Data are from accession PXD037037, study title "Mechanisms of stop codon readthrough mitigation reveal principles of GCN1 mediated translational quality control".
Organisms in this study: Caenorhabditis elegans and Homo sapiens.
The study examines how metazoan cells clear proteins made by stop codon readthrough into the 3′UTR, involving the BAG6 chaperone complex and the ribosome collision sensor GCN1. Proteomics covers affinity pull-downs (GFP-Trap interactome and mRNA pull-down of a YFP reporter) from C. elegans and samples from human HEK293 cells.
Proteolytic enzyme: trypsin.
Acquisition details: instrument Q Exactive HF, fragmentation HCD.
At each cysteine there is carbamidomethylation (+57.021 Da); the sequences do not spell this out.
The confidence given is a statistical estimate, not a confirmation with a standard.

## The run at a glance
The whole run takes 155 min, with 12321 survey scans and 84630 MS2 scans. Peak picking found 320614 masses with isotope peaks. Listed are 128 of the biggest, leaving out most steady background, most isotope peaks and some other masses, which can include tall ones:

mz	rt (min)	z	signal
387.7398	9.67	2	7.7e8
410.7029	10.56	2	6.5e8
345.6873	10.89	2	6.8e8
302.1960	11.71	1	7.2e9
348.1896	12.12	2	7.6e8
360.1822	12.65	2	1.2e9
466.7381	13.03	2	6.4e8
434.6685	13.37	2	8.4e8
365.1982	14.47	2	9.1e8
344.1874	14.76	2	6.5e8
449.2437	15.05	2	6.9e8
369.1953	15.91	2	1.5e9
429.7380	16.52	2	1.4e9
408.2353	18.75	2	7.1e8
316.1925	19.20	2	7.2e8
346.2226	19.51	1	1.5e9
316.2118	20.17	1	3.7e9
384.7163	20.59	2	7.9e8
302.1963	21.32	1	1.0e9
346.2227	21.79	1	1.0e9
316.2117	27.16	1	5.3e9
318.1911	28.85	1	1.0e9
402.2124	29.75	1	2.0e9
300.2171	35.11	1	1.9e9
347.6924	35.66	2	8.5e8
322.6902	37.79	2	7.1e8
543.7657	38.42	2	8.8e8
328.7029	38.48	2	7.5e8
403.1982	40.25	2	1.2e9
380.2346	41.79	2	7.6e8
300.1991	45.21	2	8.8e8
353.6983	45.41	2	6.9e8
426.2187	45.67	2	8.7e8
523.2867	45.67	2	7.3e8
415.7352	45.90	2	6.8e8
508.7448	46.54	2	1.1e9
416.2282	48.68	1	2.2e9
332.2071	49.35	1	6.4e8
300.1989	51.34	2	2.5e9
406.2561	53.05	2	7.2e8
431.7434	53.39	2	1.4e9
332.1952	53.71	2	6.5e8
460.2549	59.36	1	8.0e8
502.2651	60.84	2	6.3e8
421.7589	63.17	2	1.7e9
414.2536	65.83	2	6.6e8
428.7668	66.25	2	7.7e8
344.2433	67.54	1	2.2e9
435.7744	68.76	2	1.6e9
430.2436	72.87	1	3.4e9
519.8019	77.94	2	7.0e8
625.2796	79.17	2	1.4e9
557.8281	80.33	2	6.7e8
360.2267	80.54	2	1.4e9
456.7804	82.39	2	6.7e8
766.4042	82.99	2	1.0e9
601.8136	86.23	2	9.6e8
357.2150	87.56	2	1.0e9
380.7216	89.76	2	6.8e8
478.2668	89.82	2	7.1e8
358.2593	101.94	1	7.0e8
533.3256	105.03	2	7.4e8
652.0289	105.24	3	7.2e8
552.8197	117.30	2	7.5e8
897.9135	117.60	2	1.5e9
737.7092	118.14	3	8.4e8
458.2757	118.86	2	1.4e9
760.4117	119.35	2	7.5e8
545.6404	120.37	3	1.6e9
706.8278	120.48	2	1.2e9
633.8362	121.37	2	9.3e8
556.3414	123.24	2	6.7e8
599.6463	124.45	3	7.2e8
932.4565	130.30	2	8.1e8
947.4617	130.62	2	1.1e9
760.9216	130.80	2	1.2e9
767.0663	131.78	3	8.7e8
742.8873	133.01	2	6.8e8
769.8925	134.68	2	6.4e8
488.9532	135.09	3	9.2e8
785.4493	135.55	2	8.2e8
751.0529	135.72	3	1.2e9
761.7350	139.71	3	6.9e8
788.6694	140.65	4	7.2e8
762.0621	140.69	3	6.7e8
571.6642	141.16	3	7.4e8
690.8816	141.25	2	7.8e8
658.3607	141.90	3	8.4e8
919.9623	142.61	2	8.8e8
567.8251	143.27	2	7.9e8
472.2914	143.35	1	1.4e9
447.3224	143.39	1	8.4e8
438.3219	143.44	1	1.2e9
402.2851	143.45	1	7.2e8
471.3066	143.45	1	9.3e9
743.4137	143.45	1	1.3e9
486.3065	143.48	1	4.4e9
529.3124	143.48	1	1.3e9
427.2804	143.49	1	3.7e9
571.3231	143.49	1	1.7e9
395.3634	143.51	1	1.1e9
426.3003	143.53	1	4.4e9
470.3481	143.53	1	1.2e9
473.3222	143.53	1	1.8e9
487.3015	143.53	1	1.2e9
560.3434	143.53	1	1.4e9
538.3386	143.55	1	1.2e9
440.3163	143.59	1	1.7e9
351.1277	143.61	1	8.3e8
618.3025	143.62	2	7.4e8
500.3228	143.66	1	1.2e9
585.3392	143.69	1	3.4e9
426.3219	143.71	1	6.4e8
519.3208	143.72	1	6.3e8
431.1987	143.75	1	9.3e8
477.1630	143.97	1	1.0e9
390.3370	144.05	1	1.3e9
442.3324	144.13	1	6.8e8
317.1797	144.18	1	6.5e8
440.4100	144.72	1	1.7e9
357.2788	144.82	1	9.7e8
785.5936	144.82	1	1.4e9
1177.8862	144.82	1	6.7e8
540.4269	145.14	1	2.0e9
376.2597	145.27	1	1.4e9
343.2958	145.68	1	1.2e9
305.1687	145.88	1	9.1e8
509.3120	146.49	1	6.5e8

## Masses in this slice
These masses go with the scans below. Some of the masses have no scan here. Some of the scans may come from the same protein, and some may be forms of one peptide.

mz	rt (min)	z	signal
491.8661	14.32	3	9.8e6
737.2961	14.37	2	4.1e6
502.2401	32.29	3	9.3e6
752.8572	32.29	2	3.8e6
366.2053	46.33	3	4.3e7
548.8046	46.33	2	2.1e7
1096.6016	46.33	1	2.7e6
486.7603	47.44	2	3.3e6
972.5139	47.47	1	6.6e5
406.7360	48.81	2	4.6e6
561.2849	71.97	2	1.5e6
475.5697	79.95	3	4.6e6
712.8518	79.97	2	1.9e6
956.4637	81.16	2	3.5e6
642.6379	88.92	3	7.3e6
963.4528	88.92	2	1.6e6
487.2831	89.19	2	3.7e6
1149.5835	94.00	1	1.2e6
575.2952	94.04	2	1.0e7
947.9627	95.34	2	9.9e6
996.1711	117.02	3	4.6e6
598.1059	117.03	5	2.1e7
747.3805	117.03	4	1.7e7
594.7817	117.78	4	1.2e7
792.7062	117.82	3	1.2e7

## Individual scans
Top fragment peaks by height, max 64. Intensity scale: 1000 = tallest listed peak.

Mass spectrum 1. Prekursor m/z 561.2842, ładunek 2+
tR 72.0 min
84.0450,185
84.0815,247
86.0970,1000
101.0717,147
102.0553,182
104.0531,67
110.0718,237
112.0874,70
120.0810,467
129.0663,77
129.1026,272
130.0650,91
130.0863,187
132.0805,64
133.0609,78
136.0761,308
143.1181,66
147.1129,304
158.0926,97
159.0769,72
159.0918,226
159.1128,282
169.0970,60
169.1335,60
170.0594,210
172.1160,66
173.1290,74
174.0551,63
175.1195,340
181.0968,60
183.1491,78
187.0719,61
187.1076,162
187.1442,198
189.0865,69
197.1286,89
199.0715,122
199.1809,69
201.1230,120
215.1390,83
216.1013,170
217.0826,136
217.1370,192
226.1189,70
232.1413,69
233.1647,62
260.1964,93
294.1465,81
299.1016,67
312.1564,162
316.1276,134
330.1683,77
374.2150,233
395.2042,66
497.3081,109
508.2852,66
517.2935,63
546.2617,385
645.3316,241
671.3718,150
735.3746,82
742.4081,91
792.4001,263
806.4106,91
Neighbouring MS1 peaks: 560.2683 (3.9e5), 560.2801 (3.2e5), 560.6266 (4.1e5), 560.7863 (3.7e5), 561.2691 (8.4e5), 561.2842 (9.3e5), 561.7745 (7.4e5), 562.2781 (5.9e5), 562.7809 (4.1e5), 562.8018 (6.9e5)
Annotation: y_1 = 175.1195; y_2 = 232.1413; y_4 = 374.2150; y_6 = 546.2617; y_7 = 645.3316; y_8 = 792.4001; b_2 = 217.0826; b_3 = 330.1683; y_1-NH3 = 158.0926; b_2-H2O = 199.0715; b_3-H2O = 312.1564; a_1 = 102.0553; a_2 = 189.0865; Imm-E-H2O = 84.0450; Imm-L/I = 86.0970; Imm-R-NH3 = 112.0874; Imm-F = 120.0810
Proposed sequence: ESIFVGDAAGR (98%)

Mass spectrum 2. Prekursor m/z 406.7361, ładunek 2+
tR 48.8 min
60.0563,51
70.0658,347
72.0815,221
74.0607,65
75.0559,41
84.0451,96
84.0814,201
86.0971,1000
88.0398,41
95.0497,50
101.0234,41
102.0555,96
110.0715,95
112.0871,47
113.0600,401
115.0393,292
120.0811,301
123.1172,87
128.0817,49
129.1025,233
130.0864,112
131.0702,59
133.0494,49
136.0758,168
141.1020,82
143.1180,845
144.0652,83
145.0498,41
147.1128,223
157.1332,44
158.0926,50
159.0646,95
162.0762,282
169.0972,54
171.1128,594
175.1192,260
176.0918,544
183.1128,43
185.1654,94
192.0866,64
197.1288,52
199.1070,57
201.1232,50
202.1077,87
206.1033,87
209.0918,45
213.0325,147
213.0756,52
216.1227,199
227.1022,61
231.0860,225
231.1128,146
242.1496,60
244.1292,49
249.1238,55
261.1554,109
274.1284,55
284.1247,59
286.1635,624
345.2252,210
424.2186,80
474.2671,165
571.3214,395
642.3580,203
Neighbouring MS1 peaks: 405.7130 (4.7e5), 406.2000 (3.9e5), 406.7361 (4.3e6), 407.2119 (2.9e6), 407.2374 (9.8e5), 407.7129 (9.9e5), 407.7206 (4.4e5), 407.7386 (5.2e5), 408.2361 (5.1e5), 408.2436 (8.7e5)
Annotation: y_1 = 175.1192; y_3 = 345.2252; y_4 = 474.2671; y_5 = 571.3214; y_5++ = 286.1635; y_6 = 642.3580; b_2 = 171.1128; b_3 = 242.1496; y_1-NH3 = 158.0926; a_2 = 143.1180; AP-CO internal = 141.1020; AP internal = 169.0972; PE-CO internal = 199.1070; PE-H2O internal = 209.0918; PE internal = 227.1022; PEG internal = 284.1247; Imm-P = 70.0658; Imm-E-H2O = 84.0451; Imm-L/I = 86.0971; Imm-E = 102.0555; Imm-R-NH3 = 112.0871
Proposed sequence: GIAPEGIR (98%)

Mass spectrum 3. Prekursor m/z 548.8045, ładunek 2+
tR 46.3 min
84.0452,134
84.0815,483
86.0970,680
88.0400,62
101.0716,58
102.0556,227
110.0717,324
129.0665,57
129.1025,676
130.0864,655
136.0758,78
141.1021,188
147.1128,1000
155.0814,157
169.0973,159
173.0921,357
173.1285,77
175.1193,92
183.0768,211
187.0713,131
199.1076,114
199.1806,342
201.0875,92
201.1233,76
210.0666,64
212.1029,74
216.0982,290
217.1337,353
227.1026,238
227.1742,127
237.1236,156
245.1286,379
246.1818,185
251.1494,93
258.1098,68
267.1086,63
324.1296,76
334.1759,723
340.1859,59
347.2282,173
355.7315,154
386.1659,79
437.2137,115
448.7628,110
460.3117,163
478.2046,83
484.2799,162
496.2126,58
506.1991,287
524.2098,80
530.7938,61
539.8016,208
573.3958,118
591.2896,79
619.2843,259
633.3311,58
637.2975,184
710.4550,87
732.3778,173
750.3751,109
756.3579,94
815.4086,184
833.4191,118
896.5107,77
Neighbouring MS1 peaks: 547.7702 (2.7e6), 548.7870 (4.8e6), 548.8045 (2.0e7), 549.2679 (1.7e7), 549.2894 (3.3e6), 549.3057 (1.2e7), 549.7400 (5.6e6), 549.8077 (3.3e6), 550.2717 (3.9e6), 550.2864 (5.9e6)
Annotation: y_1 = 147.1128; y_2 = 246.1818; y_3 = 347.2282; y_4 = 460.3117; y_5 = 573.3958; y_6 = 710.4550; y_6++ = 355.7315; y_8 = 896.5107; y_8++ = 448.7628; y_9++ = 484.2799; b_2 = 201.0875; b_3 = 258.1098; b_5 = 524.2098; b_6 = 637.2975; b_7 = 750.3751; y_1-H2O = 129.1025; y_1-NH3 = 130.0864; b_2-H2O = 183.0768; b_5-H2O = 506.1991; b_6-H2O = 619.2843; b_8-H2O = 833.4191; a_1 = 102.0556; a_2 = 173.0921; a_5 = 496.2126; p-H2O++ = 539.8016; AG-CO internal = 101.0716; AG internal = 129.0665; TV-CO internal = 173.1285; GE internal = 187.0713; LI-CO internal = 199.1806; TV internal = 201.1233; LI internal = 227.1742; HL internal = 251.1494; EH internal = 267.1086; GEH internal = 324.1296; GEHL internal = 437.2137; Imm-E-H2O = 84.0452; Imm-K-NH3 = 84.0815; Imm-L/I = 86.0970; Imm-H = 110.0717
Proposed sequence: EAGEHLITVK (99%)

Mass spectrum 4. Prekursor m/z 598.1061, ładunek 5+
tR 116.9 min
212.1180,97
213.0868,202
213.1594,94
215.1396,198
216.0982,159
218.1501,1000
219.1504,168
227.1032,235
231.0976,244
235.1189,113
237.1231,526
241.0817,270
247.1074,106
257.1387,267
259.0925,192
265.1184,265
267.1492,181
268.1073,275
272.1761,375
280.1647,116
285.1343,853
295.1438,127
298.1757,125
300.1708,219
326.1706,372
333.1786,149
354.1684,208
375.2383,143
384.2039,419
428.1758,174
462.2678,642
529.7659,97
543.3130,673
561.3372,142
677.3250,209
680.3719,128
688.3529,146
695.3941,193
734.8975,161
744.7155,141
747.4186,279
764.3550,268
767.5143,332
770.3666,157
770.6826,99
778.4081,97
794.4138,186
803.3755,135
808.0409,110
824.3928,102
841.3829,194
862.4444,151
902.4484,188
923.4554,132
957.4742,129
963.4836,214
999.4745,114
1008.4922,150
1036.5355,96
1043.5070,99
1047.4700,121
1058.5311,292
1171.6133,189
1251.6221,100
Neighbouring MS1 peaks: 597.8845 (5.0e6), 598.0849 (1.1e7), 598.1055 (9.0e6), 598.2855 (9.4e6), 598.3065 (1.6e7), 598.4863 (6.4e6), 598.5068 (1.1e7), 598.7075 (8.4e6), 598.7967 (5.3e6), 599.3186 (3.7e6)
Annotation: y_2 = 218.1501; y_3 = 333.1786; y_5 = 543.3130; y_6 = 680.3719; y_7 = 794.4138; y_8 = 957.4742; y_9 = 1058.5311; y_9++ = 529.7659; y_10 = 1171.6133; y_13++ = 734.8975; y_14++ = 778.4081; y_20+++ = 744.7155; b_2 = 259.0925; y_16-H2O++ = 902.4484; b_2-H2O = 241.0817; b_3-H2O = 354.1684; a_2 = 231.0976; PTV-H2O internal = 280.1647; PTV internal = 298.1757; PID internal = 326.1706; VFH internal = 384.2039; PEIAEH internal = 677.3250
Proposed sequence: EEIVFHPEIAEHSPTVLTYNHPIDAK (90%)

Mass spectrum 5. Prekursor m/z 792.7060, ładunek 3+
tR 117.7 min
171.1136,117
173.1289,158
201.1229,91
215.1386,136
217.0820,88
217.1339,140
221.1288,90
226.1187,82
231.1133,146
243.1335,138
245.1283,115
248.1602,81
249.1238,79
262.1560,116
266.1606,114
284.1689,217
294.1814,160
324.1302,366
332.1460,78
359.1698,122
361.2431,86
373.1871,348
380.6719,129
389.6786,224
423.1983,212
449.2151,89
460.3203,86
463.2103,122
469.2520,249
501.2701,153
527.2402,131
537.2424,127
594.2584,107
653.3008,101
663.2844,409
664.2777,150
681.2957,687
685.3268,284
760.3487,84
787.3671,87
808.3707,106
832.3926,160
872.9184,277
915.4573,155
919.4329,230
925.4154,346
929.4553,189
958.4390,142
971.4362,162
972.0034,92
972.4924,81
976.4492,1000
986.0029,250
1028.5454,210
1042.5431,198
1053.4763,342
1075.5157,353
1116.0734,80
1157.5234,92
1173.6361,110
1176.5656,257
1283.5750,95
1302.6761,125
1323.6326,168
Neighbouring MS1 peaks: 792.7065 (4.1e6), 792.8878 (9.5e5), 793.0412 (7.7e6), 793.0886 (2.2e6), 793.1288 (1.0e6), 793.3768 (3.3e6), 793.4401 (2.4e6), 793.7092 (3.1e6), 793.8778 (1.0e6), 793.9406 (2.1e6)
Annotation: y_2 = 284.1689; y_5 = 469.2520; y_7 = 685.3268; y_8 = 832.3926; y_9 = 919.4329; y_10 = 976.4492; y_11 = 1075.5157; y_12 = 1176.5656; y_13 = 1323.6326; b_3 = 324.1302; b_4 = 423.1983; b_5 = 537.2424; b_6 = 594.2584; b_7 = 681.2957; b_8++ = 389.6786; b_9 = 925.4154; b_9++ = 463.2103; b_10 = 1053.4763; b_10++ = 527.2402; y_2-H2O = 266.1606; y_10-H2O = 958.4390; b_7-H2O = 663.2844; b_7-H2O++ = 332.1460; b_8-H2O++ = 380.6719; b_12-H2O = 1283.5750; a_7 = 653.3008; TV-CO internal = 173.1289; TV internal = 201.1229; SE internal = 217.0820; PF-CO internal = 217.1339; FT-CO internal = 221.1288; FT-H2O internal = 231.1133; PF internal = 245.1283; FT internal = 249.1238; PFQ internal = 373.1871
Proposed sequence: DAHVNGSPFQFTVGSFSEGGAHK (99%)

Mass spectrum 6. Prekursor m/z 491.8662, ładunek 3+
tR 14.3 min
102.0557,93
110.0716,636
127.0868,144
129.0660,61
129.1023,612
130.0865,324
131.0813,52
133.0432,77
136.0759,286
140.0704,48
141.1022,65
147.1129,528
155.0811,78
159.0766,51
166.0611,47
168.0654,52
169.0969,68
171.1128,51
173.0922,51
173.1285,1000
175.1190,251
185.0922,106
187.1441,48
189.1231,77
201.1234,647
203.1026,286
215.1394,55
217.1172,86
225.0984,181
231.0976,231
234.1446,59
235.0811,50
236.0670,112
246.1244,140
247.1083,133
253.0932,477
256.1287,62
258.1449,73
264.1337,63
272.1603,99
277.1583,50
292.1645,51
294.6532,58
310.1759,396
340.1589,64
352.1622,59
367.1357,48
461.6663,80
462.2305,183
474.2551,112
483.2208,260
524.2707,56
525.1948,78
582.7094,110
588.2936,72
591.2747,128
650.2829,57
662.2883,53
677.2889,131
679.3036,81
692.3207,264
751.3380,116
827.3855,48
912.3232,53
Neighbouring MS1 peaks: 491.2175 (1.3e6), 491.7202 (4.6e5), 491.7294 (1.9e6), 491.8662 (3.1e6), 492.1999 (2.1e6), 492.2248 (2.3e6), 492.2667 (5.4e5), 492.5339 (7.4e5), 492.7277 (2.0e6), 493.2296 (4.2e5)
Annotation: y_1 = 147.1129; y_2 = 310.1759; y_4 = 524.2707; b_2 = 253.0932; b_3 = 367.1357; b_9++ = 525.1948; b_10++ = 582.7094; y_1-H2O = 129.1023; y_1-NH3 = 130.0865; y_2-H2O = 292.1645; b_2-H2O = 235.0811; a_2 = 225.0984; HVD internal = 352.1622; Imm-H = 110.0716; Imm-C(cam) = 133.0432; Imm-Y = 136.0759
Proposed sequence: DHNDGNCHVDYK (99%)

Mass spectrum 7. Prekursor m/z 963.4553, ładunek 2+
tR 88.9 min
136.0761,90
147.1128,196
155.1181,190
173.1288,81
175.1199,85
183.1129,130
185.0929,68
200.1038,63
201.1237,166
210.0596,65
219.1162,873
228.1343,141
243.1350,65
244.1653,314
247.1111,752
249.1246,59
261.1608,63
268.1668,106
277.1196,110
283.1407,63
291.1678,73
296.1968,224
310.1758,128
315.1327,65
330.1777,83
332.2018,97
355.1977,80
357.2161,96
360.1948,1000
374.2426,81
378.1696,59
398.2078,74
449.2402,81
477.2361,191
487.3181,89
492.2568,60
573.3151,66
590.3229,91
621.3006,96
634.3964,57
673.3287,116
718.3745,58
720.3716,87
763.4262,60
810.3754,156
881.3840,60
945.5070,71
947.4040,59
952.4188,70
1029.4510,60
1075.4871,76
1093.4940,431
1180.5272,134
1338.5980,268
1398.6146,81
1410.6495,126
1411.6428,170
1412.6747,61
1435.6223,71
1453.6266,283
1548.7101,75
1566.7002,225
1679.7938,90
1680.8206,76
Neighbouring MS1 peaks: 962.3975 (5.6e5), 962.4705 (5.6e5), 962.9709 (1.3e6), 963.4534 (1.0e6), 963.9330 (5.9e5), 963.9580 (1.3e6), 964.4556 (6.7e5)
Annotation: y_1 = 147.1128; y_2 = 310.1758; y_6 = 810.3754; y_9 = 1093.4940; y_10 = 1180.5272; y_12 = 1338.5980; y_13 = 1453.6266; y_14 = 1566.7002; y_15 = 1679.7938; b_2 = 247.1111; b_3 = 360.1948; y_9-H2O = 1075.4871; y_13-H2O = 1435.6223; y_14-H2O = 1548.7101; b_2-CH4SO = 183.1129; b_3-CH4SO = 296.1968; a_2 = 219.1162; a_3 = 332.2018; SP internal = 185.0929; FE-CO internal = 249.1246; FE internal = 277.1196; Imm-Y = 136.0761
Proposed sequence: M[Oxidation]VILDGTSPGEHSFEYK (99%)

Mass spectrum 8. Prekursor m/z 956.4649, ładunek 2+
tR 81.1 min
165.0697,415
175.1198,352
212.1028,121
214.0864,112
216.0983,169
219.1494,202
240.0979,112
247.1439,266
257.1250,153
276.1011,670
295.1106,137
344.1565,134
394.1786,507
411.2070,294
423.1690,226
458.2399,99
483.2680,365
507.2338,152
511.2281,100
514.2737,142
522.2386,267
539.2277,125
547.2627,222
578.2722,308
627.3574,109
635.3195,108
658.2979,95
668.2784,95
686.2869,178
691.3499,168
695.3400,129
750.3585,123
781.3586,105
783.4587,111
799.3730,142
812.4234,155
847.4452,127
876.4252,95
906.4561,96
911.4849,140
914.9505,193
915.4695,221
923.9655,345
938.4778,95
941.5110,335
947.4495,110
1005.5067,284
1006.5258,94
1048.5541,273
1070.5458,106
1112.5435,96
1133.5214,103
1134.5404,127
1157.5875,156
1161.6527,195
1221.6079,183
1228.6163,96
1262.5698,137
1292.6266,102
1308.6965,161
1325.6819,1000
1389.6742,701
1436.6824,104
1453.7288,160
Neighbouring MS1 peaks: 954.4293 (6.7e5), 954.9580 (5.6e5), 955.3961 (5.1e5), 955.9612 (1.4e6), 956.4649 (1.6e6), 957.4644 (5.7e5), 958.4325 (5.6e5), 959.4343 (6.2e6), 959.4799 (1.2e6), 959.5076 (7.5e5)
Annotation: y_1 = 175.1198; y_5 = 547.2627; y_8 = 876.4252; y_10 = 1112.5435; b_5 = 539.2277; b_6 = 686.2869; b_7 = 799.3730; y_5-CH4SO = 483.2680; y_8-CH4SO = 812.4234; y_10-CH4SO = 1048.5541; y_12-CH4SO = 1308.6965; b_6-H2O = 668.2784; b_7-H2O = 781.3586; a_5 = 511.2281; a_6 = 658.2979; p-CH4SO++ = 923.9655; p-NH3++ = 947.4495
Proposed sequence: ETGNHFIHVTLDGAPM[Oxidation]R selected as M+1 (45%); or ETGNHFIHVTLDGAP[Oxidation]MR selected as M+1 (5%); or something else (50%)
The peaks do not settle the modification site.

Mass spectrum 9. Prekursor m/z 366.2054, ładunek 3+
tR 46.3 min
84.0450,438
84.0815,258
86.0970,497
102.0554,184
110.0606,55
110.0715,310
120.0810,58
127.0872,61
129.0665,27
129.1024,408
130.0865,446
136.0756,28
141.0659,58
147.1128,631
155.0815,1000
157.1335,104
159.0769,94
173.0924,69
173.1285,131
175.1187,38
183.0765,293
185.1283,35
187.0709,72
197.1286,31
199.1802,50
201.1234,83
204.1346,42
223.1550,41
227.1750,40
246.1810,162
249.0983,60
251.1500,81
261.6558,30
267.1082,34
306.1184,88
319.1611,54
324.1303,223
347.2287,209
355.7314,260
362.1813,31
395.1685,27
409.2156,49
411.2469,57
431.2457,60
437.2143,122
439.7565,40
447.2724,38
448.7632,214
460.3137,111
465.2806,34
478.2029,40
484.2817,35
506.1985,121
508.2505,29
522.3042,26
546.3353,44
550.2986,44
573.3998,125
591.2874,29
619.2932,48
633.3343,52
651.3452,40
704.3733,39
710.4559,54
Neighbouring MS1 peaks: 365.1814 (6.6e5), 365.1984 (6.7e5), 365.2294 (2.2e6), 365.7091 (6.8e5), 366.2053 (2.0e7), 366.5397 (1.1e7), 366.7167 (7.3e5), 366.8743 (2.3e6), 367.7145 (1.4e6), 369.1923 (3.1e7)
The same neutral mass as scan 3, at another charge and at about the same time. Recurring here: scan 3's y_2, y_3, y_4, y_5, y_6, y_6++, y_8++ and y_9++.
Annotation: y_1 = 147.1128; y_2 = 246.1810; y_3 = 347.2287; y_4 = 460.3137; y_5 = 573.3998; y_6 = 710.4559; y_6++ = 355.7314; y_8++ = 448.7632; y_9++ = 484.2817; y_1-H2O = 129.1024; y_1-NH3 = 130.0865; y_7-H2O++ = 411.2469; y_8-H2O++ = 439.7565; b_2-H2O = 183.0765; b_5-H2O = 506.1985; a_1 = 102.0554; a_2 = 173.0924; AG internal = 129.0665; GE-CO internal = 159.0769; TV-CO internal = 173.1285; GE internal = 187.0709; LI-CO internal = 199.1802; TV internal = 201.1234; HL-CO internal = 223.1550; LI internal = 227.1750; EH-H2O internal = 249.0983; HL internal = 251.1500; EH internal = 267.1082; GEH-H2O internal = 306.1184; GEH internal = 324.1303; AGEH internal = 395.1685; GEHL internal = 437.2143; HLIT internal = 465.2806; Imm-E-H2O = 84.0450; Imm-K-NH3 = 84.0815; Imm-L/I = 86.0970; Imm-H = 110.0715
Proposed sequence: EAGEHLITVK (99%)

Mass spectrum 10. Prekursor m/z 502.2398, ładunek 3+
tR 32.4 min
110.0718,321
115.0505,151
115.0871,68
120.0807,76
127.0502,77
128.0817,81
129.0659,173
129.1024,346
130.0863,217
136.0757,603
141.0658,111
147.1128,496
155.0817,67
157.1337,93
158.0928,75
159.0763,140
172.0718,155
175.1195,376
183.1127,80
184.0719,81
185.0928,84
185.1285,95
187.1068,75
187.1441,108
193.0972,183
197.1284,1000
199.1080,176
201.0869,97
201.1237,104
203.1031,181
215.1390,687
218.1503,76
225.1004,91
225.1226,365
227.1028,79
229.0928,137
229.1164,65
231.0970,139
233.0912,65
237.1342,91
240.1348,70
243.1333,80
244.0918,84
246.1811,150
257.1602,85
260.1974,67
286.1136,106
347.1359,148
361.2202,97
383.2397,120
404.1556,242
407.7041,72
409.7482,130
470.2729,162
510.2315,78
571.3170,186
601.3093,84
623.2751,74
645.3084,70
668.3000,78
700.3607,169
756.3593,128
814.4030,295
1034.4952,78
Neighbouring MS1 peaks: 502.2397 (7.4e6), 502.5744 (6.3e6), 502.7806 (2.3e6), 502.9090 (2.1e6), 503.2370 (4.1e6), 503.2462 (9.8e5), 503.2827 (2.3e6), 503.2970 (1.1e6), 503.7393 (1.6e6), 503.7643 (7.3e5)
Annotation: y_1 = 147.1128; y_2 = 246.1811; y_3 = 383.2397; y_4 = 470.2729; y_5 = 571.3170; y_6 = 700.3607; y_7 = 814.4030; y_7++ = 407.7041; y_9 = 1034.4952; b_2 = 243.1333; y_1-H2O = 129.1024; y_1-NH3 = 130.0863; y_12-NH3++ = 623.2751; b_2-H2O = 225.1226; b_6-H2O = 510.2315; a_2 = 215.1390; GGN internal = 229.0928; GGNG internal = 286.1136; Imm-H = 110.0718; Imm-Y = 136.0757
Proposed sequence: ELGGNGYNETSHVK (99%)

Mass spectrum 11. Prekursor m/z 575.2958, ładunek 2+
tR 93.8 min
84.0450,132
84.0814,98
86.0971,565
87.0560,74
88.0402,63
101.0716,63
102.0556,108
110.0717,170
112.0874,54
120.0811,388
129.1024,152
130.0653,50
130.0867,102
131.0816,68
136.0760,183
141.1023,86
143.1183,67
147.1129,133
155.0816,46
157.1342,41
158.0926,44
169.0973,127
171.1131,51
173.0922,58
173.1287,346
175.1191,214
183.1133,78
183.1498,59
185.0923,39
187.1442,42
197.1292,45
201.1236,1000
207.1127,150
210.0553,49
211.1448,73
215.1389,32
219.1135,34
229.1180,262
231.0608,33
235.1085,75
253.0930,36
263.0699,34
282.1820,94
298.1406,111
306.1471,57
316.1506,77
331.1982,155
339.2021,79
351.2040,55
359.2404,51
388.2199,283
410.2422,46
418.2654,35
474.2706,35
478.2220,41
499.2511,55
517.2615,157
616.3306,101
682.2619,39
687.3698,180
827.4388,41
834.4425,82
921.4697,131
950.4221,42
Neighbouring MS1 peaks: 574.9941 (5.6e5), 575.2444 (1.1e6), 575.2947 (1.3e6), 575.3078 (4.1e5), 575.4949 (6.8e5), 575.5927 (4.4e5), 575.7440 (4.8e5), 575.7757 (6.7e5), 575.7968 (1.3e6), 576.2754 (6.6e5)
Annotation: y_1 = 147.1129; y_3 = 331.1982; y_4 = 388.2199; y_5 = 517.2615; y_6 = 616.3306; y_7 = 687.3698; y_8 = 834.4425; y_9 = 921.4697; b_2 = 229.1180; b_3 = 316.1506; y_1-H2O = 129.1024; y_1-NH3 = 130.0867; y_5-H2O = 499.2511; b_3-H2O = 298.1406; a_1 = 88.0402; a_2 = 201.1236; AV-CO internal = 143.1183; GP internal = 155.0816; AV internal = 171.1131; PS internal = 185.0923; SF-CO internal = 207.1127; FA internal = 219.1135; SF internal = 235.1085; SFA internal = 306.1471; Imm-E-H2O = 84.0450; Imm-K-NH3 = 84.0814; Imm-L/I = 86.0971; Imm-E = 102.0556; Imm-F = 120.0811
Proposed sequence: DLSFAVEGPSK (99%)

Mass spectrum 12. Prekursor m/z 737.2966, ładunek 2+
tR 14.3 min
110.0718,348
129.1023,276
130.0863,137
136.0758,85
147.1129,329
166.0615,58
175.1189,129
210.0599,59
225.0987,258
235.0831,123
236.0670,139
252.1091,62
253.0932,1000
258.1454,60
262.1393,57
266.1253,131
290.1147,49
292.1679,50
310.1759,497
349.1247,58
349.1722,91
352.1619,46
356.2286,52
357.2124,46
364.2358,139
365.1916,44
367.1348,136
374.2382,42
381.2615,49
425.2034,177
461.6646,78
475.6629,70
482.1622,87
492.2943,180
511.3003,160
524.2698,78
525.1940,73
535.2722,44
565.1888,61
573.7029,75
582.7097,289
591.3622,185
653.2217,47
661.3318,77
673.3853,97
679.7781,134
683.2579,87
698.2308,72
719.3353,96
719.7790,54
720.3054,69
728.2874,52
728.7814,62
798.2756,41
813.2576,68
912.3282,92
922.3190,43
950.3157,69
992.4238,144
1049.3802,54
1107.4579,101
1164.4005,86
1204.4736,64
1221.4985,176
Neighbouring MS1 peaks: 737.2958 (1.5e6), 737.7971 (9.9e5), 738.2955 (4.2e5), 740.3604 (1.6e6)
Same neutral mass as scan 6, in a different charge state and at about the same time. Recurring here: scan 6's b_2, b_3, b_9++, b_10++, y_1, y_2 and y_4.
Annotation: y_1 = 147.1129; y_2 = 310.1759; y_3 = 425.2034; y_4 = 524.2698; y_5 = 661.3318; y_8 = 992.4238; y_9 = 1107.4579; y_10 = 1221.4985; y_11++ = 679.7781; b_2 = 253.0932; b_3 = 367.1348; b_4 = 482.1622; b_6 = 653.2217; b_7 = 813.2576; b_8 = 950.3157; b_8++ = 475.6629; b_9 = 1049.3802; b_9++ = 525.1940; b_10 = 1164.4005; b_10++ = 582.7097; y_1-H2O = 129.1023; y_1-NH3 = 130.0863; y_2-H2O = 292.1679; y_10-NH3 = 1204.4736; b_2-H2O = 235.0831; b_3-H2O = 349.1247; b_10-H2O++ = 573.7029; a_2 = 225.0987; a_8 = 922.3190; p-H2O++ = 728.2874; p-NH3++ = 728.7814; HN internal = 252.1091; HVD internal = 352.1619; Imm-H = 110.0718; Imm-Y = 136.0758
Proposed sequence: DHNDGNCHVDYK (99%)

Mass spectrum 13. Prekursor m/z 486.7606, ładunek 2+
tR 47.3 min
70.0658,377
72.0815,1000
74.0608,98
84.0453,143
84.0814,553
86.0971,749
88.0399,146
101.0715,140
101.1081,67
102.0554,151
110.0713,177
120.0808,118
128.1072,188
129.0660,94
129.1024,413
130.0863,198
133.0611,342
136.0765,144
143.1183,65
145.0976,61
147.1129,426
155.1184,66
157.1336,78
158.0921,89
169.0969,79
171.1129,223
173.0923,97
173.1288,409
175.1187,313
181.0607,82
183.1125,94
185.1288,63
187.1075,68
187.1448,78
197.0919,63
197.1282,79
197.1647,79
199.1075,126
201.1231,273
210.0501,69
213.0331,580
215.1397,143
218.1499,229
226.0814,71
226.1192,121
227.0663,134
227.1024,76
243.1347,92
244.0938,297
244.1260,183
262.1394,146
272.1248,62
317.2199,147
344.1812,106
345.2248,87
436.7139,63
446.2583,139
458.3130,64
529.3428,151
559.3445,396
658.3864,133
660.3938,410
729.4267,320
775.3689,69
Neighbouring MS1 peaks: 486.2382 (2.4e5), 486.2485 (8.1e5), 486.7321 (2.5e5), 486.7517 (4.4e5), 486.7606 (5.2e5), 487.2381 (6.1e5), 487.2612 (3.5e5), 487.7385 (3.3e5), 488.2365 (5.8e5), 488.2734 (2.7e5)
Annotation: y_1 = 175.1187; y_3 = 345.2248; y_4 = 458.3130; y_5 = 529.3428; y_6 = 658.3864; y_7 = 729.4267; b_2 = 244.0938; y_1-NH3 = 158.0921; b_2-H2O = 226.0814; b_2-NH3 = 227.0663; a_1 = 88.0399; AEA internal = 272.1248; Imm-V = 72.0815; Imm-E-H2O = 84.0453; Imm-L/I = 86.0971; Imm-Q = 101.0715; Imm-E = 102.0554
Proposed sequence: DQAEALVAR (99%)

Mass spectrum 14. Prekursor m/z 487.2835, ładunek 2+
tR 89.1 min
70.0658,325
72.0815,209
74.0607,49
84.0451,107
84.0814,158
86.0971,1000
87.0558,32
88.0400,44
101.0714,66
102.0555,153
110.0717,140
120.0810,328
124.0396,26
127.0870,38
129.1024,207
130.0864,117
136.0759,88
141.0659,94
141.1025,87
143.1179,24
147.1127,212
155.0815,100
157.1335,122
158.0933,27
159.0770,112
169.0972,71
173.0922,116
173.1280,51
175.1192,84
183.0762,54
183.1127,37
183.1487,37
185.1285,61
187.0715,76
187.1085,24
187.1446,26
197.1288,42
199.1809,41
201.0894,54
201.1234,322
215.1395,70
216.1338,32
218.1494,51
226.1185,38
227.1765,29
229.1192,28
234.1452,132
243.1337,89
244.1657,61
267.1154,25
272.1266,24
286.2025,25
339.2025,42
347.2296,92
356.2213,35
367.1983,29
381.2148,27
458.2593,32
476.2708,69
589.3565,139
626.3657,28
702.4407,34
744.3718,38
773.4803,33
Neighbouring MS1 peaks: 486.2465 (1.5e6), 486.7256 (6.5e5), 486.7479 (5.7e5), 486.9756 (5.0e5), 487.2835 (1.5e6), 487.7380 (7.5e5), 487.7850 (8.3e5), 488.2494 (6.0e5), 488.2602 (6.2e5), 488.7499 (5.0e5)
Annotation: y_1 = 147.1127; y_2 = 234.1452; y_3 = 347.2296; y_4 = 476.2708; y_5 = 589.3565; y_6 = 702.4407; y_7 = 773.4803; b_2 = 201.0894; b_3 = 272.1266; y_1-H2O = 129.1024; y_1-NH3 = 130.0864; y_2-H2O = 216.1338; y_4-H2O = 458.2593; b_2-H2O = 183.0762; b_4-H2O = 367.1983; a_1 = 102.0555; a_2 = 173.0922; LLE internal = 356.2213; Imm-E-H2O = 84.0451; Imm-K-NH3 = 84.0814; Imm-L/I = 86.0971
Proposed sequence: EAALLELSK (99%)

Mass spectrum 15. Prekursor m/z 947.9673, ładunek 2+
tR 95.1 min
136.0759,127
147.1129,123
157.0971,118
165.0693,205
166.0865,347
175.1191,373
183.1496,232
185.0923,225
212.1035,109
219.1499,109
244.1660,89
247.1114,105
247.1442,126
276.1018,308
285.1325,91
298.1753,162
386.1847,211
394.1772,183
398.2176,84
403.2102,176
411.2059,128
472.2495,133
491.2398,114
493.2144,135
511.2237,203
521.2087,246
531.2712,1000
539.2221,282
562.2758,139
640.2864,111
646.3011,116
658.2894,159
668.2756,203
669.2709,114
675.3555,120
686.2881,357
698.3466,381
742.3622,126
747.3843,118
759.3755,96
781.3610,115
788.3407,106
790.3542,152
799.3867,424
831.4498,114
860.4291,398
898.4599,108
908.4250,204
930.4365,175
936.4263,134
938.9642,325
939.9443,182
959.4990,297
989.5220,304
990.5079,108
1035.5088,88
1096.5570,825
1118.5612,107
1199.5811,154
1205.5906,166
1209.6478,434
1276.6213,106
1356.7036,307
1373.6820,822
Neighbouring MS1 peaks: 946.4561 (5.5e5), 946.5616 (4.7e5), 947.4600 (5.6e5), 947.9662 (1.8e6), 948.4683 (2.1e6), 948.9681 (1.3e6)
Annotation: y_1 = 175.1191; y_3 = 403.2102; y_5 = 531.2712; y_6 = 646.3011; y_7 = 759.3755; y_8 = 860.4291; y_9 = 959.4990; y_10 = 1096.5570; y_11 = 1209.6478; y_12 = 1356.7036; y_13++ = 747.3843; b_5 = 539.2221; b_6 = 686.2881; b_7 = 799.3867; b_8 = 936.4263; b_9 = 1035.5088; y_3-NH3 = 386.1847; y_7-NH3 = 742.3622; b_5-H2O = 521.2087; b_6-H2O = 668.2756; b_6-NH3 = 669.2709; b_7-H2O = 781.3610; a_5 = 511.2237; p-H2O++ = 938.9642; HF internal = 285.1325; HFI internal = 398.2176
Proposed sequence: ETGNHFIHVTLDGAPMR (99%)

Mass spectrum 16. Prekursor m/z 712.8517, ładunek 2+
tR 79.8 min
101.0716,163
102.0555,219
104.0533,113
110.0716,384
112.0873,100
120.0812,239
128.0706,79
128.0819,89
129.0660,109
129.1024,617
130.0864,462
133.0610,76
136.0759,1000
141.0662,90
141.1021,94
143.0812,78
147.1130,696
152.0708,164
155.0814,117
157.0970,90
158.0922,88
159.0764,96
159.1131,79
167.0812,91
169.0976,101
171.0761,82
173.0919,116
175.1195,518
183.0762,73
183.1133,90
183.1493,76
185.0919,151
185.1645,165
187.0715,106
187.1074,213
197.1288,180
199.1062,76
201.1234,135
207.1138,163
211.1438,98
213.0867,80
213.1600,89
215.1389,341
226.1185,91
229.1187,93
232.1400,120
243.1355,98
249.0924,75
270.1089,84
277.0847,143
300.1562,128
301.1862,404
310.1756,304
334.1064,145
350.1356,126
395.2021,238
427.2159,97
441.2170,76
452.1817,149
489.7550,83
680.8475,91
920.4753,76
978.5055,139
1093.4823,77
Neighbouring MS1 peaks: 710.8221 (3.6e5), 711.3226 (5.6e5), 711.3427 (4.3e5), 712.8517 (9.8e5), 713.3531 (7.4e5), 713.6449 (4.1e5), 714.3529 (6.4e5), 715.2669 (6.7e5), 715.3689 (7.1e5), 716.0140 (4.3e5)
Annotation: y_1 = 147.1130; y_2 = 310.1756; y_3 = 441.2170; y_8 = 978.5055; y_8++ = 489.7550; b_2 = 277.0847; b_3 = 334.1064; y_1-H2O = 129.1024; y_1-NH3 = 130.0864; b_2-CH4SO = 213.0867; b_3-CH4SO = 270.1089; a_2 = 249.0924; p-CH4SO++ = 680.8475; EGI internal = 300.1562; Imm-E = 102.0555; Imm-M = 104.0533; Imm-H = 110.0716; Imm-Y = 136.0759
Proposed sequence: M[Oxidation]EGIHTLSVMYK (99%)

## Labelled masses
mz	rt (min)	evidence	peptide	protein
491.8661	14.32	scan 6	DHNDGNCHVDYK	fln-1
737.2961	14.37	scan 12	DHNDGNCHVDYK	fln-1
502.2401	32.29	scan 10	ELGGNGYNETSHVK	fln-1
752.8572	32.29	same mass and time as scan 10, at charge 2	ELGGNGYNETSHVK	fln-1
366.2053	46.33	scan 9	EAGEHLITVK	fln-1
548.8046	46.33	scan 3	EAGEHLITVK	fln-1
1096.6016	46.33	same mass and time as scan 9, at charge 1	EAGEHLITVK	fln-1
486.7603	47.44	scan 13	DQAEALVAR	Large ribosomal subunit protein mL52 (Q9U1P7)
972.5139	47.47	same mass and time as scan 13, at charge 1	DQAEALVAR	Large ribosomal subunit protein mL52 (Q9U1P7)
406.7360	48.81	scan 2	GIAPEGIR	fln-1
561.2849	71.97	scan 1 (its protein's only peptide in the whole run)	ESIFVGDAAGR	F21D5.5 (rests on one peptide)
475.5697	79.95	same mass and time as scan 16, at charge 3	M[Oxidation]EGIHTLSVMYK	fln-1
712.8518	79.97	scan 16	M[Oxidation]EGIHTLSVMYK	fln-1
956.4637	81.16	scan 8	ETGNHFIHVTLDGAPM[Oxidation]R selected as M+1 (only a guess)	fln-1, if the peptide is right
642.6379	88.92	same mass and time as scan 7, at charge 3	M[Oxidation]VILDGTSPGEHSFEYK	fln-1
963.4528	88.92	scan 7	M[Oxidation]VILDGTSPGEHSFEYK	fln-1
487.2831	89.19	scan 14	EAALLELSK	ntl-9
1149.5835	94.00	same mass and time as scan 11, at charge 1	DLSFAVEGPSK	fln-1
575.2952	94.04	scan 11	DLSFAVEGPSK	fln-1
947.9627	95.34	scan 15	ETGNHFIHVTLDGAPMR	fln-1
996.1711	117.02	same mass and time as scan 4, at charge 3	EEIVFHPEIAEHSPTVLTYNHPIDAK	fln-1
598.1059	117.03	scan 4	EEIVFHPEIAEHSPTVLTYNHPIDAK	fln-1
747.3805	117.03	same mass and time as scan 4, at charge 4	EEIVFHPEIAEHSPTVLTYNHPIDAK	fln-1
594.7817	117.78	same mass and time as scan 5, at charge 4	DAHVNGSPFQFTVGSFSEGGAHK	fln-1
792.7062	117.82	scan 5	DAHVNGSPFQFTVGSFSEGGAHK	fln-1

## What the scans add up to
- Scans 2, 3, 4, 5, 6, 7, 9, 10, 11, 12, 15 and 16: 10 peptides of Calponin-homology (CH) domain-containing protein (fln-1, U4PBJ9). These scans cover residues 401-417, 456-463, 579-589, 1231-1256, 1629-1638, 1822-1856, 1903-1914, 2013-2029 and 2135-2148 of its 2259 residues. Scan 8 may belong here too.